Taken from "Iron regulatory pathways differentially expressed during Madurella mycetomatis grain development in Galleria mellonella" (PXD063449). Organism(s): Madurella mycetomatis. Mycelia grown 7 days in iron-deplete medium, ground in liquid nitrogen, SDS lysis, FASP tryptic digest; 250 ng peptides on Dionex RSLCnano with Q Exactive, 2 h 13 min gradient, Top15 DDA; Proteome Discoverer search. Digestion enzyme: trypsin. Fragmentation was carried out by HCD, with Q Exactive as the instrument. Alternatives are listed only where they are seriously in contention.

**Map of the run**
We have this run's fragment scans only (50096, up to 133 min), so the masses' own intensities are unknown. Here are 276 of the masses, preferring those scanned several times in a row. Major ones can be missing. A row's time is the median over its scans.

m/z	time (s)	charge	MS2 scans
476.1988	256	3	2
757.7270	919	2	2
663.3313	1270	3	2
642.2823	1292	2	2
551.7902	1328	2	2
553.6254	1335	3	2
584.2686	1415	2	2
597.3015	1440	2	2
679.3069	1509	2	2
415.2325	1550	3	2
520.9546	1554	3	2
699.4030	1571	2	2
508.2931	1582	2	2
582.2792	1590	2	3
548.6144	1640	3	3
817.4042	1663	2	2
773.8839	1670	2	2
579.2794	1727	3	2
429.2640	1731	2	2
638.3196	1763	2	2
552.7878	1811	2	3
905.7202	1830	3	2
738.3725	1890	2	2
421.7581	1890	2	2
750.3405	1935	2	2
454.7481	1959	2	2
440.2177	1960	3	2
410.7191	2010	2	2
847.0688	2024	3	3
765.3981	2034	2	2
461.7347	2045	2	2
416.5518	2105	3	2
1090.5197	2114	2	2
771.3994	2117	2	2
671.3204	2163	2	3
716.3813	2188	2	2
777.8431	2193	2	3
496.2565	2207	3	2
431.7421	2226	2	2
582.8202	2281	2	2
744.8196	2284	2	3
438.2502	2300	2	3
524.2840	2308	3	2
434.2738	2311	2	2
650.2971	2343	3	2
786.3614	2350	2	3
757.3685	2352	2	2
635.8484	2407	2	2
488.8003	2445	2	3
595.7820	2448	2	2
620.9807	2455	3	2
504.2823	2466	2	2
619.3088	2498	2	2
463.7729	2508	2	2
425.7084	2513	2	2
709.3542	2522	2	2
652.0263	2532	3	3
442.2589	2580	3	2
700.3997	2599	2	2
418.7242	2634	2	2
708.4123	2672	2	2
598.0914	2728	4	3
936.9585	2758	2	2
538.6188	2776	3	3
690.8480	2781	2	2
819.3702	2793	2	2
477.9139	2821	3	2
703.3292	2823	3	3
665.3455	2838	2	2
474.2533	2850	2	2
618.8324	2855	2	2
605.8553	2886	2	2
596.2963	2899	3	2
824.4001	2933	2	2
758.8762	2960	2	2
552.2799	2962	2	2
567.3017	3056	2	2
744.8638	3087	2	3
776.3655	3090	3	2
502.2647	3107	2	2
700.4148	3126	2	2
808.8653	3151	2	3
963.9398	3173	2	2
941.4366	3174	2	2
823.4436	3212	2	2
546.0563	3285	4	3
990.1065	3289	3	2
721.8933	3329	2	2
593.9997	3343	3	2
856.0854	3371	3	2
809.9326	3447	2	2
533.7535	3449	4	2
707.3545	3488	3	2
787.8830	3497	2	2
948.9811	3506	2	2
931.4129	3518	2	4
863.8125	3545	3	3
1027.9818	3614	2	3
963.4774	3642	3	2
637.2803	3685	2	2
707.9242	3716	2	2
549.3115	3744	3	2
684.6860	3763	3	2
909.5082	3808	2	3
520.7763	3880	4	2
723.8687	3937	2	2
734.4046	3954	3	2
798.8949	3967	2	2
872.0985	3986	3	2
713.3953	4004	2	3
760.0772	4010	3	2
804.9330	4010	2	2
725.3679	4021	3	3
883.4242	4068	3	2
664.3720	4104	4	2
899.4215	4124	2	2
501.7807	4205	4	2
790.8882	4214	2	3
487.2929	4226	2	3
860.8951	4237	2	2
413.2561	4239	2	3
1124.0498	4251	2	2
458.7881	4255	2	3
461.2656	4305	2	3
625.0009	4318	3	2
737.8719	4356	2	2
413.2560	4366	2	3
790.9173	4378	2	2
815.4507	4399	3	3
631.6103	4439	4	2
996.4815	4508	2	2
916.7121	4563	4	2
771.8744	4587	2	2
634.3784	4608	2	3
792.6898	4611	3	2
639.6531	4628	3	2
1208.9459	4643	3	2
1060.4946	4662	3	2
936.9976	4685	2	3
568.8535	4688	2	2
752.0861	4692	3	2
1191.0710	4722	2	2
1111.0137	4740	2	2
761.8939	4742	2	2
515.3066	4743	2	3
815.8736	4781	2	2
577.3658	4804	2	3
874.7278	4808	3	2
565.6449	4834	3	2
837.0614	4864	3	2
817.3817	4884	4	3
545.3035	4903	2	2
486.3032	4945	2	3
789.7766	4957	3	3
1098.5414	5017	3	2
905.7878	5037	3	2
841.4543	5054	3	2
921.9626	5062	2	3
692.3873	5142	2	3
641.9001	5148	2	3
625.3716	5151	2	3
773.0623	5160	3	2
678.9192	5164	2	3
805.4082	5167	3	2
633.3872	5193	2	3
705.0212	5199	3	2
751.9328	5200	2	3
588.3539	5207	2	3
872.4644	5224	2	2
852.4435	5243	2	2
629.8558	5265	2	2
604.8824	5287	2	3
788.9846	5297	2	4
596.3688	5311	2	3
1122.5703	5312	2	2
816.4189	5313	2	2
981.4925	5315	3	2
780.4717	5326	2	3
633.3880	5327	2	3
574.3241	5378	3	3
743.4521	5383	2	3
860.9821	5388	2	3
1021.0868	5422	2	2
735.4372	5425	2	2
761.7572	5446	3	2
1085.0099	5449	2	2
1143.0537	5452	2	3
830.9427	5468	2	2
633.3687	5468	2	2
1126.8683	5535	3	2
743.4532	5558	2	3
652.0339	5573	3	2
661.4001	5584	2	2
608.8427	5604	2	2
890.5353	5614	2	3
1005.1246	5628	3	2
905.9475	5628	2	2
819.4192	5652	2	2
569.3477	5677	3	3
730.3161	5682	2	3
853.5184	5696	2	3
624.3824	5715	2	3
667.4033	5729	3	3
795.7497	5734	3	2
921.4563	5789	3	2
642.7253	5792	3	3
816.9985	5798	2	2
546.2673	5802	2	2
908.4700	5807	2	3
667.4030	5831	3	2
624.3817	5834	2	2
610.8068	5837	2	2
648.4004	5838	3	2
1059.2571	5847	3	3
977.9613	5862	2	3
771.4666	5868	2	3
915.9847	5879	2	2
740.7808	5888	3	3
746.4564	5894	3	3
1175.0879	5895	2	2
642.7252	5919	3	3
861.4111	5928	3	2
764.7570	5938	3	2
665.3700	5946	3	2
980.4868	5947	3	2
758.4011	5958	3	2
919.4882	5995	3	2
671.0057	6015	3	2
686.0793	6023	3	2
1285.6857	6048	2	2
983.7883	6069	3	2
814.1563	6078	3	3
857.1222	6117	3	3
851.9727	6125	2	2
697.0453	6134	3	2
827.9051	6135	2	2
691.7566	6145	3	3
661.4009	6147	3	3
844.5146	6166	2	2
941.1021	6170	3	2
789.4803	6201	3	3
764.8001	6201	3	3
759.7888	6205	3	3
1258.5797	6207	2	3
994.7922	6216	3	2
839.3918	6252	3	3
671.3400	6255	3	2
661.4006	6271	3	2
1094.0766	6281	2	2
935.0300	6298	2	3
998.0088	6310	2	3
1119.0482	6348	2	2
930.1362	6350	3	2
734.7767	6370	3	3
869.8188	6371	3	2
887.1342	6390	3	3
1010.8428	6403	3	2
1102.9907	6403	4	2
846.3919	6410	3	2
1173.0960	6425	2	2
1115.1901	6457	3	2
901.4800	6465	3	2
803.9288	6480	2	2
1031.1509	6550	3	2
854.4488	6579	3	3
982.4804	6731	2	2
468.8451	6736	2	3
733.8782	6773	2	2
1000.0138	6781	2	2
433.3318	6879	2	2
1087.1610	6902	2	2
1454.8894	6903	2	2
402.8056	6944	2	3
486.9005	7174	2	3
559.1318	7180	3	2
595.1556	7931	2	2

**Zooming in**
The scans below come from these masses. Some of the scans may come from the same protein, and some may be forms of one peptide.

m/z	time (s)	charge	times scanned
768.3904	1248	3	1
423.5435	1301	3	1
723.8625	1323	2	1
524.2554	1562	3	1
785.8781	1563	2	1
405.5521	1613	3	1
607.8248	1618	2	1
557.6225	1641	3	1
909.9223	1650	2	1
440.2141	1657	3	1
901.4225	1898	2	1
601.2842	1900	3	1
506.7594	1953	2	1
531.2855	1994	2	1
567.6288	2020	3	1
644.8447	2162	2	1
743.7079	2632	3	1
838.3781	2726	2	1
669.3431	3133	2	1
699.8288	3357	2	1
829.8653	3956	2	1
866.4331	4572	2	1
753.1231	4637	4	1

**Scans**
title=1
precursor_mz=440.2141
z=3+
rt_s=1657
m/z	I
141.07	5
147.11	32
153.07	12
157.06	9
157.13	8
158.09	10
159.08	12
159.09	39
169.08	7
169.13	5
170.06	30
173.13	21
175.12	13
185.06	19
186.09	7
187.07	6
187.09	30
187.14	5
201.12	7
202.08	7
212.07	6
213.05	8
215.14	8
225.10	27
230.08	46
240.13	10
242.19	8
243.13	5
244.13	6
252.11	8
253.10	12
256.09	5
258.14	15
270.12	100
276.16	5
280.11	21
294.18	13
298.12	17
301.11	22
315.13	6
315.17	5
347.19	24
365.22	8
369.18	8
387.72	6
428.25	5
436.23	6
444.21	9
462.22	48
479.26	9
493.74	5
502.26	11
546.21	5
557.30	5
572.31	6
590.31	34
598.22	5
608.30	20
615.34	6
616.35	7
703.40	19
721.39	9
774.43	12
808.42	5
Peaks accounted for: 147.11 (y1) | 276.16 (y2) | 347.19 (y3) | 462.22 (y4) | 590.31 (y5) | 703.40 (y6) | 774.43 (y7) | 387.72 (y7 2+) | 502.26 (y9 2+) | 258.14 (y2-H2O) | 444.21 (y4-H2O) | 572.31 (y5-H2O) | 436.23 (y8-NH3 2+) | 493.74 (y9-NH3 2+) | 298.12 (b2-H2O) | 598.22 (b5-H2O) | 301.11 (internal DNA) | 315.17 (internal KDA) | 428.25 (internal ALKD) | 159.09 (immonium W)
Top hit: EWDNALKDAEK
Match confidence: high, 99%
Protein: Heat shock protein sti1 (MMYC01_203500, A0A175W6P7)

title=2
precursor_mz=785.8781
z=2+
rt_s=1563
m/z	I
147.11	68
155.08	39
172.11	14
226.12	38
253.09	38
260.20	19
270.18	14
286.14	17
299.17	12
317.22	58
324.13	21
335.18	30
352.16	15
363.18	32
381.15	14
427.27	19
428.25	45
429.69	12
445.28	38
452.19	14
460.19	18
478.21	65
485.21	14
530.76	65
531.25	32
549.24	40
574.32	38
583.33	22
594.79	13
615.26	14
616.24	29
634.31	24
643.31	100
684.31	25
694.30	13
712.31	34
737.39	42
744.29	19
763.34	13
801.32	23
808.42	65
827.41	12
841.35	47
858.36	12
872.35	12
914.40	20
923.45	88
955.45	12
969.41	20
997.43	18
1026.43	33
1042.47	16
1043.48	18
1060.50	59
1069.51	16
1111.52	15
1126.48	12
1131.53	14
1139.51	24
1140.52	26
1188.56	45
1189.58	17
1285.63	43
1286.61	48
Peaks accounted for: 147.11 (y1) | 260.20 (y2) | 317.22 (y3) | 445.28 (y4) | 574.32 (y5) | 737.39 (y6) | 808.42 (y7) | 923.45 (y8) | 1060.50 (y9) | 530.76 (y9 2+) | 1131.53 (y10) | 1188.56 (y11) | 594.79 (y11 2+) | 1285.63 (y12) | 643.31 (y12 2+) | 286.14 (b3) | 763.34 (b8) | 997.43 (b10) | 1126.48 (b11) | 427.27 (y4-H2O) | 428.25 (y4-NH3) | 1043.48 (y9-NH3) | 634.31 (y12-H2O 2+) | 155.08 (internal PG) | 226.12 (internal PGA) | 253.09 (internal HD) | 299.17 (internal QGL) | 324.13 (internal AHD) | 363.18 (internal PGAH) | 381.15 (internal GAHD) | 478.21 (internal PGAHD) | 549.24 (internal PGAHDA)
Top hit: GDLPGAHDAYEQGLK
Match confidence: high, 99%
Protein: Heat shock protein sti1 (MMYC01_203500, A0A175W6P7)

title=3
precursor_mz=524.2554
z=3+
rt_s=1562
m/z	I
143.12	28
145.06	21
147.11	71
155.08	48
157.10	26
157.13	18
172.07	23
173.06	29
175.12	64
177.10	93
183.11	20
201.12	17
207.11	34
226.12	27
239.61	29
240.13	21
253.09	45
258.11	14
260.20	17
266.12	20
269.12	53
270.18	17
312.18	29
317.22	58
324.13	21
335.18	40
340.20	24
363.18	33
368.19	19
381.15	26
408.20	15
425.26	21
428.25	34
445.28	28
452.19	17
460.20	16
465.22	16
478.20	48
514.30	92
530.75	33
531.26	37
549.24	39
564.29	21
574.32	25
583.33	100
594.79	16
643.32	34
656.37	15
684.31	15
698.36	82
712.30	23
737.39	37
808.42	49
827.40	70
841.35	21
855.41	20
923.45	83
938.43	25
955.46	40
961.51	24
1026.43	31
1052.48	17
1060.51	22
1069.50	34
The same neutral mass as scan 2, in a different charge state and at about the same time. Shared peaks include that scan's y5, y6, y7, y8, y9, y9 2+, y11 2+ and y12 2+.
Peaks accounted for: 147.11 (y1) | 260.20 (y2) | 317.22 (y3) | 445.28 (y4) | 574.32 (y5) | 737.39 (y6) | 808.42 (y7) | 923.45 (y8) | 1060.51 (y9) | 530.75 (y9 2+) | 594.79 (y11 2+) | 643.32 (y12 2+) | 173.06 (b2) | 428.25 (y4-NH3) | 145.06 (a2) | 226.12 (internal PGA) | 266.12 (internal GAH) | 324.13 (internal AHD) | 363.18 (internal PGAH) | 381.15 (internal GAHD) | 478.20 (internal PGAHD) | 549.24 (internal PGAHDA) | 531.26 (y9 2+ M+1)
Top hit: GDLPGAHDAYEQGLK
Match confidence: high, 99%
Protein: Heat shock protein sti1 (MMYC01_203500, A0A175W6P7)

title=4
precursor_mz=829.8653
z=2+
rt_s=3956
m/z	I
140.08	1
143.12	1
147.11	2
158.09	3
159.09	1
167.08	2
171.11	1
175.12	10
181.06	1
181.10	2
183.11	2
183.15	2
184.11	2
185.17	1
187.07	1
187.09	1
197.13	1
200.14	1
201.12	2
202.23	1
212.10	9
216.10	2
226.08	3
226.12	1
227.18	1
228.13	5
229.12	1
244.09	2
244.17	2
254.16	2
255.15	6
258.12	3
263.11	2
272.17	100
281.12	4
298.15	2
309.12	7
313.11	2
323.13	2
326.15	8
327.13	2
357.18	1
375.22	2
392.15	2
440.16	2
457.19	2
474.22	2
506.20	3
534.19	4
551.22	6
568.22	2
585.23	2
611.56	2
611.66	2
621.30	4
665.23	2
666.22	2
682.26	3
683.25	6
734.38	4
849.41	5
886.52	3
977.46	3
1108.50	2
Peaks accounted for: 175.12 (y1) | 272.17 (y2) | 474.22 (y4) | 621.30 (y5) | 734.38 (y6) | 849.41 (y7) | 977.46 (y8) | 1108.50 (y9) | 226.08 (b2) | 323.13 (b3) | 551.22 (b5) | 682.26 (b6) | 158.09 (y1-NH3) | 254.16 (y2-H2O) | 255.15 (y2-NH3) | 534.19 (b5-NH3) | 665.23 (b6-NH3) | 184.11 (internal NP-CO) | 201.12 (internal DL-CO) | 212.10 (internal NP) | 216.10 (internal QD-CO) | 229.12 (internal DL) | 244.09 (internal QD) | 326.15 (internal NPN) | 457.19 (internal PNNM)
Top hit: [Gln->pyro-Glu]-QNPNNMQDLFSDPR
Match confidence: high, 99%
Protein: Heat shock protein sti1 (MMYC01_203500, A0A175W6P7)

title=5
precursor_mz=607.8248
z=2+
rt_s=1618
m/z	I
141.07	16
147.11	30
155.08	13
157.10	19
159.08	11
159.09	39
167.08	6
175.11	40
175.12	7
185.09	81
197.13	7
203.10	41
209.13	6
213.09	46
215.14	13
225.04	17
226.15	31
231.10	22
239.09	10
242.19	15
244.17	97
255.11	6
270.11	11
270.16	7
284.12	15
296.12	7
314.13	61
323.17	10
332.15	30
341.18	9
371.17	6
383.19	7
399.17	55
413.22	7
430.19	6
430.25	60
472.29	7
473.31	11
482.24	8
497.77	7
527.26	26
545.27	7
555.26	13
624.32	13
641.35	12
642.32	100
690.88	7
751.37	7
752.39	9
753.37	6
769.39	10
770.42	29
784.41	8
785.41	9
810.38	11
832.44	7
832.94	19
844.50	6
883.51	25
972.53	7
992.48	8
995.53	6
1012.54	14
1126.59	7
Peaks accounted for: 147.11 (y1) | 244.17 (y2) | 430.25 (y3) | 545.27 (y4) | 642.32 (y5) | 770.42 (y6) | 883.51 (y7) | 1012.54 (y8) | 203.10 (b2) | 332.15 (b3) | 785.41 (b7) | 226.15 (y2-H2O) | 413.22 (y3-NH3) | 527.26 (y4-H2O) | 624.32 (y5-H2O) | 497.77 (y8-H2O 2+) | 185.09 (b2-H2O) | 314.13 (b3-H2O) | 175.11 (a2) | 213.09 (internal PD) | 231.10 (internal TE) | 242.19 (internal LK) | 341.18 (internal KPD) | 399.17 (internal PDW) | 159.09 (immonium W)
Top hit: TTELKPDWPK
Match confidence: high, 99%
Protein: Heat shock protein sti1 (MMYC01_203500, A0A175W6P7)

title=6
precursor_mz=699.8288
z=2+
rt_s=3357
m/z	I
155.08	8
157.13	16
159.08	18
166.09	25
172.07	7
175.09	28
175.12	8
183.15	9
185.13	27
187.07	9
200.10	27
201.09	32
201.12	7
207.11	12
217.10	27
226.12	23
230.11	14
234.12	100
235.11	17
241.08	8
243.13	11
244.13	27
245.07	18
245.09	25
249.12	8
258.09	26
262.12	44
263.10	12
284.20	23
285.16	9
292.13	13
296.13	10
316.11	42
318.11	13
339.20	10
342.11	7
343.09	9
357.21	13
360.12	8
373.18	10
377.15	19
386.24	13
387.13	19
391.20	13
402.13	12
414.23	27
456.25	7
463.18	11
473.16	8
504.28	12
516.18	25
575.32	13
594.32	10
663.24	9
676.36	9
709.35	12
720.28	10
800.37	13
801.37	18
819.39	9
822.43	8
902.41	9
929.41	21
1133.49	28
Peaks accounted for: 594.32 (y5) | 709.35 (y6) | 822.43 (y7) | 262.12 (b2) | 377.15 (b3) | 200.10 (y2-H2O) | 201.09 (y2-NH3) | 245.09 (b2-NH3) | 360.12 (b3-NH3) | 234.12 (a2) | 316.11 (internal DEA) | 357.21 (internal IDK) | 391.20 (internal DKF) | 463.18 (internal FDEA) | 504.28 (internal IDKF)
Top hit: NFDEAIDKFTQA
Match confidence: fairly high, 90%
Protein: Heat shock protein sti1 (MMYC01_203500, A0A175W6P7)

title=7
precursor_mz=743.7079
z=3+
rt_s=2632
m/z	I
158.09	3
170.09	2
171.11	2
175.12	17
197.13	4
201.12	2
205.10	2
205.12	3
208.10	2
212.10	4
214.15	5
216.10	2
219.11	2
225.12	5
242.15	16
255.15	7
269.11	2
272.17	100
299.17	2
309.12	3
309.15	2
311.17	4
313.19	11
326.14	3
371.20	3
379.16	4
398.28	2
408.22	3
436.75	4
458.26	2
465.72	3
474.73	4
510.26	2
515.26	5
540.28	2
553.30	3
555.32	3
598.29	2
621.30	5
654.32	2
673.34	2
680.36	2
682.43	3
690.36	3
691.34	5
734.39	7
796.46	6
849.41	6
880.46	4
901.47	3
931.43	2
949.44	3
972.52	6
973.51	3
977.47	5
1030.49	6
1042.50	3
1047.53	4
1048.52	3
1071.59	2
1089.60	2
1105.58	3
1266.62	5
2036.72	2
Relative to scan 4, the neutral mass is about 570.39 Da heavier. Recurring here: that scan's y1, y2, y5, y6, y7 and y8. Shifted by that mass: that scan's b2 to 796.46 (b7 here).
Peaks accounted for: 175.12 (y1) | 272.17 (y2) | 621.30 (y5) | 734.39 (y6) | 849.41 (y7) | 977.47 (y8) | 242.15 (b2) | 313.19 (b3) | 682.43 (b6) | 796.46 (b7) | 158.09 (y1-NH3) | 255.15 (y2-NH3) | 225.12 (b2-NH3) | 214.15 (a2) | 212.10 (internal NP) | 326.14 (internal NPN) | 371.20 (internal KQN)
Top hit: LQAIKQNPNNMQDLFSDPR
Match confidence: high, 99%
Protein: Heat shock protein sti1 (MMYC01_203500, A0A175W6P7)

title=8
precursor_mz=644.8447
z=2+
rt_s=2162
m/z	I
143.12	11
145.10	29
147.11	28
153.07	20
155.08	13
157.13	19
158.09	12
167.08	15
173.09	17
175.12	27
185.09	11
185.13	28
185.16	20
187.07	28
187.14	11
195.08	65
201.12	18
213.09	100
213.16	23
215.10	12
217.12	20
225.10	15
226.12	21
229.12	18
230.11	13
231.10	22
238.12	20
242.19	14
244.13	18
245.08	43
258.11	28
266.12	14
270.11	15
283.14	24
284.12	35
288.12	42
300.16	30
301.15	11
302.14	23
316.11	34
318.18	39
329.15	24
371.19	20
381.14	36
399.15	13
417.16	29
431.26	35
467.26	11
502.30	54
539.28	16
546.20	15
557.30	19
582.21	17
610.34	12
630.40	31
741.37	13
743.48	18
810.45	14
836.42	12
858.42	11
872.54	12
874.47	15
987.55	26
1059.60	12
Peaks accounted for: 147.11 (y1) | 318.18 (y3) | 431.26 (y4) | 502.30 (y5) | 630.40 (y6) | 743.48 (y7) | 872.54 (y8) | 987.55 (y9) | 231.10 (b2) | 302.14 (b3) | 417.16 (b4) | 546.20 (b5) | 858.42 (b8) | 244.13 (y2-NH3) | 301.15 (y3-NH3) | 213.09 (b2-H2O) | 284.12 (b3-H2O) | 399.15 (b4-H2O) | 270.11 (internal TAD-H2O) | 288.12 (internal TAD) | 316.11 (internal ADE)
Top hit: [Acetyl]-STADELKALGNK
Match confidence: fairly high, 90%
Protein: Heat shock protein sti1 (MMYC01_203500, A0A175W6P7)

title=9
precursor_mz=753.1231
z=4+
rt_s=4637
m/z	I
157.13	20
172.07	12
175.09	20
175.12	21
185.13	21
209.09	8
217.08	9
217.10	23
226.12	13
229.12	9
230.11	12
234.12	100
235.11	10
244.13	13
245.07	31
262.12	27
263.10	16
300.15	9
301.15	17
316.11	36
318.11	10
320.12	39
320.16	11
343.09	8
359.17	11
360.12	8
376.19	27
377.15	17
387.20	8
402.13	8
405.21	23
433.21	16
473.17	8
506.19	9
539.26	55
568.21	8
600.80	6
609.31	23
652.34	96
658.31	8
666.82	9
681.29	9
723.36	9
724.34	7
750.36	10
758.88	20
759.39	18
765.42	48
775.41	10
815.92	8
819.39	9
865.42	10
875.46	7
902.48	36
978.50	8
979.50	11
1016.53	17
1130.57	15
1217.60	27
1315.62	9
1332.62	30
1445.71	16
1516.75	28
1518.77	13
Peaks accounted for: 175.12 (y1) | 376.19 (y3) | 539.26 (y4) | 652.34 (y5) | 765.42 (y6) | 902.48 (y7) | 1016.53 (y8) | 1130.57 (y9) | 1217.60 (y10) | 1332.62 (y11) | 666.82 (y11 2+) | 1445.71 (y12) | 723.36 (y12 2+) | 1516.75 (y13) | 758.88 (y13 2+) | 262.12 (b2) | 377.15 (b3) | 506.19 (b4) | 359.17 (y3-NH3) | 600.80 (y10-NH3 2+) | 658.31 (y11-NH3 2+) | 750.36 (y13-NH3 2+) | 360.12 (b3-NH3) | 234.12 (a2) | 157.13 (internal AI-CO) | 185.13 (internal AI) | 229.12 (internal ID) | 230.11 (internal TQ) | 235.11 (internal FD-CO) | 244.13 (internal DK) | 263.10 (internal FD) | 300.15 (internal AID) | 301.15 (internal TQA) | 316.11 (internal DEA)
Top hit: NFDEAIDKFTQAIALDSNNHILYSNR
Match confidence: high, 99%
Protein: Heat shock protein sti1 (MMYC01_203500, A0A175W6P7)

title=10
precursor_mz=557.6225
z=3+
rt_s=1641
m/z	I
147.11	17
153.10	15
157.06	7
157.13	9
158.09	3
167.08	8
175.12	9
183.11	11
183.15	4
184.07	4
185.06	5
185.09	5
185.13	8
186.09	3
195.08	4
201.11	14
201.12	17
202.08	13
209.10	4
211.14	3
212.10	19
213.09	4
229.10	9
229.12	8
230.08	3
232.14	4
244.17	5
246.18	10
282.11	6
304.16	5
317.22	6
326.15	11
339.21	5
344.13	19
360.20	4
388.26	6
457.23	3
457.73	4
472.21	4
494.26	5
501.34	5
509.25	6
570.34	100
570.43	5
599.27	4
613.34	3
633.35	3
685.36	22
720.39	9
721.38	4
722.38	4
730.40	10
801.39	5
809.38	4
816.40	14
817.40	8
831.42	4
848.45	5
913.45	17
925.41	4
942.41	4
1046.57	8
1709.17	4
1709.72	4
Peaks accounted for: 147.11 (y1) | 246.18 (y2) | 317.22 (y3) | 388.26 (y4) | 501.34 (y5) | 730.40 (y7) | 1046.57 (y10) | 229.12 (b2) | 201.12 (a2)
Top hit: IDPNNAGMKNDLAAVK
Match confidence: high, 99%
Protein: Heat shock protein sti1 (MMYC01_203500, A0A175W6P7)

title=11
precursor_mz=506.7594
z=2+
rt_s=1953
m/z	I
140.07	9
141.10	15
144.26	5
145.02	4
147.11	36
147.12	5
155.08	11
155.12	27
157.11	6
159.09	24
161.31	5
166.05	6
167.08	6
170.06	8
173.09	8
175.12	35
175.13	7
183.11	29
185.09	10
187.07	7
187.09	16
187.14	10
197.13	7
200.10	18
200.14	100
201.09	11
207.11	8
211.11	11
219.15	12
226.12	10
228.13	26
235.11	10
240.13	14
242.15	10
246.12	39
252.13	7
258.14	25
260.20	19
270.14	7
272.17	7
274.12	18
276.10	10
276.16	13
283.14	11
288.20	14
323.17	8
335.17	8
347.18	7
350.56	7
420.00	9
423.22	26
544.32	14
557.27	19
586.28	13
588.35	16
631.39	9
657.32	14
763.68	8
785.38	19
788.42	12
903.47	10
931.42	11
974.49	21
Peaks accounted for: 147.11 (y1) | 276.16 (y2) | 423.22 (y3) | 586.28 (y4) | 657.32 (y5) | 785.38 (y7) | 228.13 (b2) | 258.14 (y2-H2O) | 211.11 (b2-NH3) | 200.14 (a2) | 200.10 (internal GAA) | 242.15 (internal LGA)
Top hit: NLGAAYFEK
Match confidence: high, 99%
Protein: Heat shock protein sti1 (MMYC01_203500, A0A175W6P7)

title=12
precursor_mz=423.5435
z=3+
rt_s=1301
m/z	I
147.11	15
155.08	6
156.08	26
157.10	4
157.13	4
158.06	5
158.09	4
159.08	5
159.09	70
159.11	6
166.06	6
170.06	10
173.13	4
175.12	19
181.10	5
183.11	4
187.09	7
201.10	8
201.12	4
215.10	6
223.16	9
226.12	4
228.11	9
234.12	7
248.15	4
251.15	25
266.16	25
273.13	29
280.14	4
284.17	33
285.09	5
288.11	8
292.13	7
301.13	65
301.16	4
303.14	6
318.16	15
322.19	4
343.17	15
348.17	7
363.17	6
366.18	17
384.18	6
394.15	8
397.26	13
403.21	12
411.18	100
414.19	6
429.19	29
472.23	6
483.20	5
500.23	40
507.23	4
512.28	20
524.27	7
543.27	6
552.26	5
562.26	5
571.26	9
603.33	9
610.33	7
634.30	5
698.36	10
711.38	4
Peaks accounted for: 147.11 (y1) | 284.17 (y2) | 397.26 (y3) | 512.28 (y4) | 698.36 (y5) | 301.13 (b2) | 429.19 (b3) | 215.10 (b3 2+) | 500.23 (b4) | 571.26 (b5) | 266.16 (y2-H2O) | 411.18 (b3-H2O) | 483.20 (b4-NH3) | 273.13 (a2) | 472.23 (a4) | 543.27 (a5) | 223.16 (internal LH-CO) | 251.15 (internal LH) | 292.13 (internal YQ) | 363.17 (internal YQA) | 366.18 (internal DLH) | 552.26 (internal WDLH) | 159.09 (immonium W)
Top hit: HYQAAWDLHK
Match confidence: high, 99%
Protein: Heat shock protein sti1 (MMYC01_203500, A0A175W6P7)

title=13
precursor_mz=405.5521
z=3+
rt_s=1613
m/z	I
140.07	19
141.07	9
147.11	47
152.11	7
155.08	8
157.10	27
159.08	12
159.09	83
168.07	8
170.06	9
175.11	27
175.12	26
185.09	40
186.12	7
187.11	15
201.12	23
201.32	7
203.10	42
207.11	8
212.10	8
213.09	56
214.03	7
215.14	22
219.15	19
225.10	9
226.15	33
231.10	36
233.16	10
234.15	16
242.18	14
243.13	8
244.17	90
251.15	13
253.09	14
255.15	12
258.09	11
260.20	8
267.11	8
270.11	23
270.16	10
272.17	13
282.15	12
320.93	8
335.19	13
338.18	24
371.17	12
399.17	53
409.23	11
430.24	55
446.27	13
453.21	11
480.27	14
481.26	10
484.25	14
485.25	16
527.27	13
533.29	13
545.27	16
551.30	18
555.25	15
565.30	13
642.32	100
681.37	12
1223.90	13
Same neutral mass as scan 5, at another charge and at about the same time. The peaks in common include scan 5's b2, y1, y2, y3, y4 and y5.
Peaks accounted for: 147.11 (y1) | 244.17 (y2) | 430.24 (y3) | 545.27 (y4) | 642.32 (y5) | 203.10 (b2) | 226.15 (y2-H2O) | 207.11 (y3-NH3 2+) | 527.27 (y4-H2O) | 185.09 (b2-H2O) | 175.11 (a2) | 399.17 (internal PDW) | 159.09 (immonium W)
Top hit: TTELKPDWPK
Match confidence: high, 99%
Protein: Heat shock protein sti1 (MMYC01_203500, A0A175W6P7)

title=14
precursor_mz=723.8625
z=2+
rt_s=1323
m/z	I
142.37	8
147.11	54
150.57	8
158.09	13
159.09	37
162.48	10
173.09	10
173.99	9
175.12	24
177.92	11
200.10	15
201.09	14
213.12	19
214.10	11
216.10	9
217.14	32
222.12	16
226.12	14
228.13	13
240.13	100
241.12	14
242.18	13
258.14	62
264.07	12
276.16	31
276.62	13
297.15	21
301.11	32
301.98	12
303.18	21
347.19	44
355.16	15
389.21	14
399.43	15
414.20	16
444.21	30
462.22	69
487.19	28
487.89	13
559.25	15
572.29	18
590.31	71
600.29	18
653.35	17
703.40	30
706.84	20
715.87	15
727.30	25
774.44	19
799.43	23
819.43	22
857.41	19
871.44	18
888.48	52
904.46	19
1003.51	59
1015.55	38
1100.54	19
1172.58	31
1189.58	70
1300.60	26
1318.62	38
Relative to scan 1, this peptide measures about 128.09 Da heavier. Shared peaks include that scan's y1, y2, y3, y4, y5, y6 and y7.
Peaks accounted for: 147.11 (y1) | 276.16 (y2) | 347.19 (y3) | 462.22 (y4) | 590.31 (y5) | 703.40 (y6) | 774.44 (y7) | 888.48 (y8) | 1003.51 (y9) | 1189.58 (y10) | 1318.62 (y11) | 258.14 (b2) | 559.25 (b4) | 857.41 (b7) | 1100.54 (b9) | 1300.60 (b11) | 444.21 (y4-H2O) | 871.44 (y8-NH3) | 240.13 (b2-H2O) | 241.12 (b2-NH3) | 727.30 (b6-NH3) | 173.09 (internal AE-CO) | 201.09 (internal AE) | 242.18 (internal LK) | 301.11 (internal DNA) | 414.20 (internal DNAL) | 487.19 (internal WDNA) | 159.09 (immonium W)
Top hit: KEWDNALKDAEK
Match confidence: high, 99%
Protein: Heat shock protein sti1 (MMYC01_203500, A0A175W6P7)

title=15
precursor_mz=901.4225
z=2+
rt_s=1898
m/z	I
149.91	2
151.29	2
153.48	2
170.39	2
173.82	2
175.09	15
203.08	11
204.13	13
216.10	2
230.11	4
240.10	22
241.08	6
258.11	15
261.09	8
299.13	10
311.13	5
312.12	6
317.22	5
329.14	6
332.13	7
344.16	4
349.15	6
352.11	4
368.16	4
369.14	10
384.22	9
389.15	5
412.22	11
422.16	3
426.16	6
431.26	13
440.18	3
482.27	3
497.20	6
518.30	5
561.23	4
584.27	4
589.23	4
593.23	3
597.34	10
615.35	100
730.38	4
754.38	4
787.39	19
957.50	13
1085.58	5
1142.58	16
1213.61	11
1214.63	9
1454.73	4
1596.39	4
Peaks accounted for: 204.13 (y2) | 317.22 (y3) | 431.26 (y5) | 518.30 (y6) | 615.35 (y7) | 730.38 (y8) | 787.39 (y9) | 957.50 (y11) | 1142.58 (y14) | 1213.61 (y15) | 203.08 (b2) | 332.13 (b3) | 589.23 (b5) | 597.34 (y7-H2O) | 175.09 (a2) | 561.23 (a5) | 230.11 (internal EQ-CO) | 240.10 (internal EQ-H2O) | 258.11 (internal EQ) | 261.09 (internal ME) | 299.13 (internal PSGG) | 311.13 (internal QEA-H2O) | 329.14 (internal QEA) | 389.15 (internal MEQ) | 412.22 (internal PSGGI)
Top hit: AMEQEAGGAGLGDPSGGIGK
Match confidence: high, 99%
Protein: Heat shock protein sti1 (MMYC01_203500, A0A175W6P7)

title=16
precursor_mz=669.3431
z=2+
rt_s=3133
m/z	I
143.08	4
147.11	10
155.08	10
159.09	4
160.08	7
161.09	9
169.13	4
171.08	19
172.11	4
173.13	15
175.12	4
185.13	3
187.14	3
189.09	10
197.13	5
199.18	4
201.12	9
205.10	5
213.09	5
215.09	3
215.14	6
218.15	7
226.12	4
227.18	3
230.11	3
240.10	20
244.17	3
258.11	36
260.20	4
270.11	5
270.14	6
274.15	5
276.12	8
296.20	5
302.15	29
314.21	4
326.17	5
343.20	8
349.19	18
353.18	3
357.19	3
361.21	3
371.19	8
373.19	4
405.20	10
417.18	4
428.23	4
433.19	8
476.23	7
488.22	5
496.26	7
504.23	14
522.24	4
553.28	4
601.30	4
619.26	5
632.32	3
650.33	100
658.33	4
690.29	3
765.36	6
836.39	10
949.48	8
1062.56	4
Peaks accounted for: 147.11 (y1) | 218.15 (y2) | 349.19 (y3) | 496.26 (y4) | 553.28 (y5) | 650.33 (y6) | 765.36 (y7) | 836.39 (y8) | 949.48 (y9) | 1062.56 (y10) | 189.09 (b2) | 276.12 (b3) | 201.12 (y2-NH3) | 171.08 (b2-H2O) | 258.11 (b3-H2O) | 371.19 (b4-H2O) | 161.09 (a2) | 155.08 (internal PG) | 185.13 (internal LA) | 199.18 (internal LL-CO) | 213.09 (internal DP) | 227.18 (internal LL) | 270.11 (internal DPG) | 296.20 (internal SLL-H2O) | 302.15 (internal PGF) | 314.21 (internal SLL) | 417.18 (internal DPGF) | 433.19 (internal PGFM) | 504.23 (internal PGFMA)
Top hit: TSSLLADPGFMAK
Match confidence: high, 99%
Protein: Heat shock protein sti1 (MMYC01_203500, A0A175W6P7)

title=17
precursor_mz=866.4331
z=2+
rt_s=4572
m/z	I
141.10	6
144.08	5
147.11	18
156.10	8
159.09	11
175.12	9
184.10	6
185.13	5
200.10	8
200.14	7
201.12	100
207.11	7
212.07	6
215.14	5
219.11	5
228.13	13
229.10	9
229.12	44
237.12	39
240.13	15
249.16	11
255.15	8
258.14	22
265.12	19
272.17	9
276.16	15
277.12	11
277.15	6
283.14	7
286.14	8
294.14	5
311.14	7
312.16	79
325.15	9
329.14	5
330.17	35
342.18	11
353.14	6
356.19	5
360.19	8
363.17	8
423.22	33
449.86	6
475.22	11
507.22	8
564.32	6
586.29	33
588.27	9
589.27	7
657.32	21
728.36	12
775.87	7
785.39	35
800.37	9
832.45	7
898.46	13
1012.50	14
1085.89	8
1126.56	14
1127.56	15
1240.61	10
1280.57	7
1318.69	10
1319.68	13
Compared with scan 11, this peptide measures about 719.35 Da heavier. Shared peaks include that scan's y1, y2, y3, y4, y5 and y7.
Peaks accounted for: 147.11 (y1) | 276.16 (y2) | 423.22 (y3) | 586.29 (y4) | 657.32 (y5) | 728.36 (y6) | 785.39 (y7) | 898.46 (y8) | 1012.50 (y9) | 1126.56 (y10) | 229.12 (b2) | 330.17 (b3) | 258.14 (y2-H2O) | 312.16 (b3-H2O) | 475.22 (b4-H2O) | 201.12 (a2) | 200.10 (internal GAA) | 200.14 (internal LN-CO) | 215.14 (internal IT) | 228.13 (internal LN) | 229.10 (internal NN) | 237.12 (internal TY-CO) | 249.16 (internal YL-CO) | 265.12 (internal TY) | 277.12 (internal FE) | 277.15 (internal YL) | 283.14 (internal YF-CO) | 311.14 (internal YF) | 342.18 (internal LNN) | 356.19 (internal NLGA) | 363.17 (internal GAAY) | 1127.56 (y10 M+1)
Top hit: DITYLNNLGAAYFEK
Match confidence: high, 99%
Protein: Heat shock protein sti1 (MMYC01_203500, A0A175W6P7)

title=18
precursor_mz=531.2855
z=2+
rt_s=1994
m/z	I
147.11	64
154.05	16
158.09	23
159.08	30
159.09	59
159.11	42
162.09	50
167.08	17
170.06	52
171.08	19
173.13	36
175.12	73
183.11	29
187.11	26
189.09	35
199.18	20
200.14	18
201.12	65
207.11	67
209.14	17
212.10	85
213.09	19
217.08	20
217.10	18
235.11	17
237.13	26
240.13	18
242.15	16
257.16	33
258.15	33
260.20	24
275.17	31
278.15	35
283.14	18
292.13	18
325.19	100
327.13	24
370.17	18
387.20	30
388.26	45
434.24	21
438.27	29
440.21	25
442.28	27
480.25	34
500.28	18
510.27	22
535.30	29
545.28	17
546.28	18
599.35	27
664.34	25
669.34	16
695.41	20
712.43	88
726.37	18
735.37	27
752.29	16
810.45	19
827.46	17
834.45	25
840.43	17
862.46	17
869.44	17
Peaks accounted for: 147.11 (y1) | 275.17 (y2) | 388.26 (y3) | 712.43 (y6) | 827.46 (y7) | 235.11 (b2) | 257.16 (y2-H2O) | 258.15 (y2-NH3) | 695.41 (y6-NH3) | 217.10 (b2-H2O) | 207.11 (a2) | 325.19 (internal PNL) | 327.13 (internal DPN) | 438.27 (internal PNLL) | 440.21 (internal DPNL)
Top hit: FSDPNLLQK
Match confidence: high, 99%
Protein: Heat shock protein sti1 (MMYC01_203500, A0A175W6P7)

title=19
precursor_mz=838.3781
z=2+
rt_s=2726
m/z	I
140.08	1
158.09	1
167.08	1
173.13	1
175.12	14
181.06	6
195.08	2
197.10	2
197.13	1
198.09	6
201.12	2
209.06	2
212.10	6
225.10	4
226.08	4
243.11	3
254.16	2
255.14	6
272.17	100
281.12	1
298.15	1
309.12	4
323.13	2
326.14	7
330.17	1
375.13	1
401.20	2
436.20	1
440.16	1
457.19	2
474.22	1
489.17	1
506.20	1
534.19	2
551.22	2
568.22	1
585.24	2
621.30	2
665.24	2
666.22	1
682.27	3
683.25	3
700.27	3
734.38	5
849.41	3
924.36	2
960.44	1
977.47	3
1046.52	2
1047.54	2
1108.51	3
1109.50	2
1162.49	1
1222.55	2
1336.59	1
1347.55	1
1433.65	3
Relative to scan 4, this peptide measures about 17.03 Da heavier. Recurring here: that scan's y1, y2, y5, y6, y7, y8 and y9. Shifted by that mass: scan 4's b2 to 243.11.
Peaks accounted for: 175.12 (y1) | 272.17 (y2) | 621.30 (y5) | 734.38 (y6) | 849.41 (y7) | 977.47 (y8) | 1108.51 (y9) | 1222.55 (y10) | 1336.59 (y11) | 1433.65 (y12) | 243.11 (b2) | 158.09 (y1-NH3) | 254.16 (y2-H2O) | 255.14 (y2-NH3) | 960.44 (y8-NH3) | 225.10 (b2-H2O) | 226.08 (b2-NH3) | 323.13 (b3-NH3) | 436.20 (b4-H2O) | 551.22 (b5-NH3) | 682.27 (b6-NH3) | 924.36 (b8-H2O) | 212.10 (internal NP) | 326.14 (internal NPN) | 375.13 (internal MQD) | 457.19 (internal PNNM) | 489.17 (internal NMQD) | 585.24 (internal PNNMQ)
Top hit: QNPNNMQDLFSDPR
Match confidence: high, 99%
Protein: Heat shock protein sti1 (MMYC01_203500, A0A175W6P7)

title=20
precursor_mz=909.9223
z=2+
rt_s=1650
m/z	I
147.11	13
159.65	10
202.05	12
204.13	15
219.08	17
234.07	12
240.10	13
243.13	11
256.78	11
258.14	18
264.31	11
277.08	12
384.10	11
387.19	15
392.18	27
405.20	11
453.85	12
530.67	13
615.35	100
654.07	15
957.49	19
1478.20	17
Peaks accounted for: 147.11 (y1) | 204.13 (y2) | 615.35 (y7) | 957.49 (y11) | 219.08 (b2) | 277.08 (internal M[Oxidation]E)
Top hit: AM[Oxidation]EQEAGGAGLGDPSGGIGK isolated at M+1
Match confidence: fairly high, 90%
Protein: Heat shock protein sti1 (MMYC01_203500, A0A175W6P7)

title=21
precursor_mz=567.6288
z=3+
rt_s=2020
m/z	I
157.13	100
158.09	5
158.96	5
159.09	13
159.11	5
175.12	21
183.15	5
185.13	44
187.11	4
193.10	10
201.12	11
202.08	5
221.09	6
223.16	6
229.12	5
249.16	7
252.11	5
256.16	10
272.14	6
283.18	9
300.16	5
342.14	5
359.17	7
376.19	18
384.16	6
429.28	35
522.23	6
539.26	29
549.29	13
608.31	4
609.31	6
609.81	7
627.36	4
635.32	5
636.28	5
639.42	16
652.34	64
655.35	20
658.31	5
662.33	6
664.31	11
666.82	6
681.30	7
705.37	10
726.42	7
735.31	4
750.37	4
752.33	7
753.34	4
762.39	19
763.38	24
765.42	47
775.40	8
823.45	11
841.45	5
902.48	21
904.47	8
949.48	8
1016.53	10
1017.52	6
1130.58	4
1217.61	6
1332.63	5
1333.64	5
Compared with scan 9, this peptide measures about 1308.60 Da lighter. Recurring here: that scan's y5, y6, y7, y8, y9, y10, y11 and y11 2+.
Peaks accounted for: 175.12 (y1) | 376.19 (y3) | 539.26 (y4) | 652.34 (y5) | 765.42 (y6) | 902.48 (y7) | 1016.53 (y8) | 1130.58 (y9) | 1217.61 (y10) | 609.31 (y10 2+) | 1332.63 (y11) | 666.82 (y11 2+) | 185.13 (b2) | 256.16 (b3) | 158.09 (y1-NH3) | 272.14 (y2-NH3) | 359.17 (y3-NH3) | 522.23 (y4-NH3) | 635.32 (y5-NH3) | 658.31 (y11-NH3 2+) | 750.37 (y13-NH3 2+) | 157.13 (a2) | 201.12 (internal LD-CO) | 202.08 (internal SN) | 229.12 (internal LD) | 252.11 (internal NH) | 300.16 (internal ALD) | 609.81 (y10 2+ M+1) | 1333.64 (y11 M+1)
Top hit: AIALDSNNHILYSNR
Match confidence: high, 99%
Protein: Heat shock protein sti1 (MMYC01_203500, A0A175W6P7)

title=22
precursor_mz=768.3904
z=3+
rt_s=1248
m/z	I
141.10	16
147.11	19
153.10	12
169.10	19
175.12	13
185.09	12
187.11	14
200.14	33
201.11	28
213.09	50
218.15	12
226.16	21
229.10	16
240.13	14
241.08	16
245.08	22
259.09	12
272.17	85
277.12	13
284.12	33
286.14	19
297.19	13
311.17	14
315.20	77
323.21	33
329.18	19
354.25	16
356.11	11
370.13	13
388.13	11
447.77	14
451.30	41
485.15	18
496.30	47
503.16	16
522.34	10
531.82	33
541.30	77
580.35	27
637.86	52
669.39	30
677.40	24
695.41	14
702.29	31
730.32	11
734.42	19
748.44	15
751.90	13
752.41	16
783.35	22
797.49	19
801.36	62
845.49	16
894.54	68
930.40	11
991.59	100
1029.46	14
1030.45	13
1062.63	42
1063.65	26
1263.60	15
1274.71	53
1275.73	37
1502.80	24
Peaks accounted for: 147.11 (y1) | 218.15 (y2) | 315.20 (y3) | 541.30 (y5) | 669.39 (y6) | 797.49 (y7) | 894.54 (y8) | 447.77 (y8 2+) | 991.59 (y9) | 496.30 (y9 2+) | 1062.63 (y10) | 531.82 (y10 2+) | 1274.71 (y12) | 637.86 (y12 2+) | 1502.80 (y14) | 751.90 (y14 2+) | 200.14 (b2) | 329.18 (b3) | 702.29 (b6) | 801.36 (b7) | 1029.46 (b9) | 297.19 (y3-H2O) | 311.17 (b3-H2O) | 783.35 (b7-H2O) | 141.10 (internal AP-CO) | 169.10 (internal AP) | 185.09 (internal PD-CO) | 201.11 (internal PM-CO) | 213.09 (internal PD) | 226.16 (internal PK) | 229.10 (internal PM) | 241.08 (internal EE-H2O) | 245.08 (internal ED) | 259.09 (internal EE) | 284.12 (internal PDA) | 323.21 (internal PPK) | 354.25 (internal PKK) | 370.13 (internal EEE-H2O) | 388.13 (internal EEE) | 451.30 (internal PPKK) | 503.16 (internal EEED) | 580.35 (internal PKKPE) | 677.40 (internal PPKKPE)
Top hit: AKEEEDVPMPDAPPKKPEPAK
Match confidence: high, 99%
Protein: Heat shock protein sti1 (MMYC01_203500, A0A175W6P7)

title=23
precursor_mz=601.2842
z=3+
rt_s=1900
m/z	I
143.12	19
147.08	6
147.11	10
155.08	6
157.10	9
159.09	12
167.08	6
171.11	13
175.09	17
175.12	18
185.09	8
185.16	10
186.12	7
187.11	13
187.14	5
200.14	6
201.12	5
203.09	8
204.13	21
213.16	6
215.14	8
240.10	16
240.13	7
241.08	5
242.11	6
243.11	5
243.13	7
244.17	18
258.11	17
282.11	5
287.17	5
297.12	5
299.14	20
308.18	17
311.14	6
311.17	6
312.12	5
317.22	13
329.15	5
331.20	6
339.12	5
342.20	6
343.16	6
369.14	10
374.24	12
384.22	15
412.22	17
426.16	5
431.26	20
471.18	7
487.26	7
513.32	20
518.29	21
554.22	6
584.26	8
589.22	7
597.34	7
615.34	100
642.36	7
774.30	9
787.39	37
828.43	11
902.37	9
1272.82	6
The same neutral mass as scan 15, at another charge and at about the same time. Shared peaks include scan 15's b2, b5, y2, y3, y5, y6, y7 and y9.
Peaks accounted for: 147.11 (y1) | 204.13 (y2) | 317.22 (y3) | 374.24 (y4) | 431.26 (y5) | 518.29 (y6) | 615.34 (y7) | 308.18 (y7 2+) | 787.39 (y9) | 203.09 (b2) | 589.22 (b5) | 774.30 (b8) | 902.37 (b10) | 186.12 (y2-H2O) | 187.11 (y2-NH3) | 597.34 (y7-H2O) | 175.09 (a2) | 143.12 (internal GL-CO) | 157.10 (internal PS-CO) | 167.08 (internal PS-H2O) | 171.11 (internal GL) | 185.09 (internal PS) | 240.10 (internal EQ-H2O) | 242.11 (internal PSG) | 243.11 (internal GGAG) | 258.11 (internal EQ) | 299.14 (internal PSGG) | 311.14 (internal QEA-H2O) | 329.15 (internal QEA) | 343.16 (internal GLGD) | 412.22 (internal PSGGI)
Top hit: AMEQEAGGAGLGDPSGGIGK
Match confidence: high, 99%
Protein: Heat shock protein sti1 (MMYC01_203500, A0A175W6P7)

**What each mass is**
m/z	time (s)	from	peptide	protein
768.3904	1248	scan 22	AKEEEDVPMPDAPPKKPEPAK	Heat shock protein sti1 (A0A175W6P7)
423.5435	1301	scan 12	HYQAAWDLHK	Heat shock protein sti1 (A0A175W6P7)
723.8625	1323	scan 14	KEWDNALKDAEK	Heat shock protein sti1 (A0A175W6P7)
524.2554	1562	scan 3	GDLPGAHDAYEQGLK	Heat shock protein sti1 (A0A175W6P7)
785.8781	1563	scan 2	GDLPGAHDAYEQGLK	Heat shock protein sti1 (A0A175W6P7)
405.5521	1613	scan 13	TTELKPDWPK	Heat shock protein sti1 (A0A175W6P7)
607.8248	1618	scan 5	TTELKPDWPK	Heat shock protein sti1 (A0A175W6P7)
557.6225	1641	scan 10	IDPNNAGMKNDLAAVK	Heat shock protein sti1 (A0A175W6P7)
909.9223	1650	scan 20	AM[Oxidation]EQEAGGAGLGDPSGGIGK isolated at M+1	Heat shock protein sti1 (A0A175W6P7)
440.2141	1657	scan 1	EWDNALKDAEK	Heat shock protein sti1 (A0A175W6P7)
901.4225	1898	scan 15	AMEQEAGGAGLGDPSGGIGK	Heat shock protein sti1 (A0A175W6P7)
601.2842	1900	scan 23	AMEQEAGGAGLGDPSGGIGK	Heat shock protein sti1 (A0A175W6P7)
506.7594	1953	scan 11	NLGAAYFEK	Heat shock protein sti1 (A0A175W6P7)
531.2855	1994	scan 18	FSDPNLLQK	Heat shock protein sti1 (A0A175W6P7)
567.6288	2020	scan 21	AIALDSNNHILYSNR	Heat shock protein sti1 (A0A175W6P7)
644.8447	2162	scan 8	[Acetyl]-STADELKALGNK	Heat shock protein sti1 (A0A175W6P7)
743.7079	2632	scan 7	LQAIKQNPNNMQDLFSDPR	Heat shock protein sti1 (A0A175W6P7)
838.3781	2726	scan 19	QNPNNMQDLFSDPR	Heat shock protein sti1 (A0A175W6P7)
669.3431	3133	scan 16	TSSLLADPGFMAK	Heat shock protein sti1 (A0A175W6P7)
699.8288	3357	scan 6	NFDEAIDKFTQA	Heat shock protein sti1 (A0A175W6P7)
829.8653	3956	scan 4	[Gln->pyro-Glu]-QNPNNMQDLFSDPR	Heat shock protein sti1 (A0A175W6P7)
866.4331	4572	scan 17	DITYLNNLGAAYFEK	Heat shock protein sti1 (A0A175W6P7)
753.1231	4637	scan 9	NFDEAIDKFTQAIALDSNNHILYSNR	Heat shock protein sti1 (A0A175W6P7)

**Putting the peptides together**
- Scans 1, 2, 3, 4, 5, 6, 7, 8, 9, 10, 11, 12, 13, 14, 15, 16, 17, 18, 19, 20, 21, 22 and 23: 18 peptides of Heat shock protein sti1 (MMYC01_203500, A0A175W6P7). These scans cover residues 2-13, 19-44, 52-73, 86-116, 118-137, 139-147, 154-185, 215-235 and 283-307 of its 587 residues.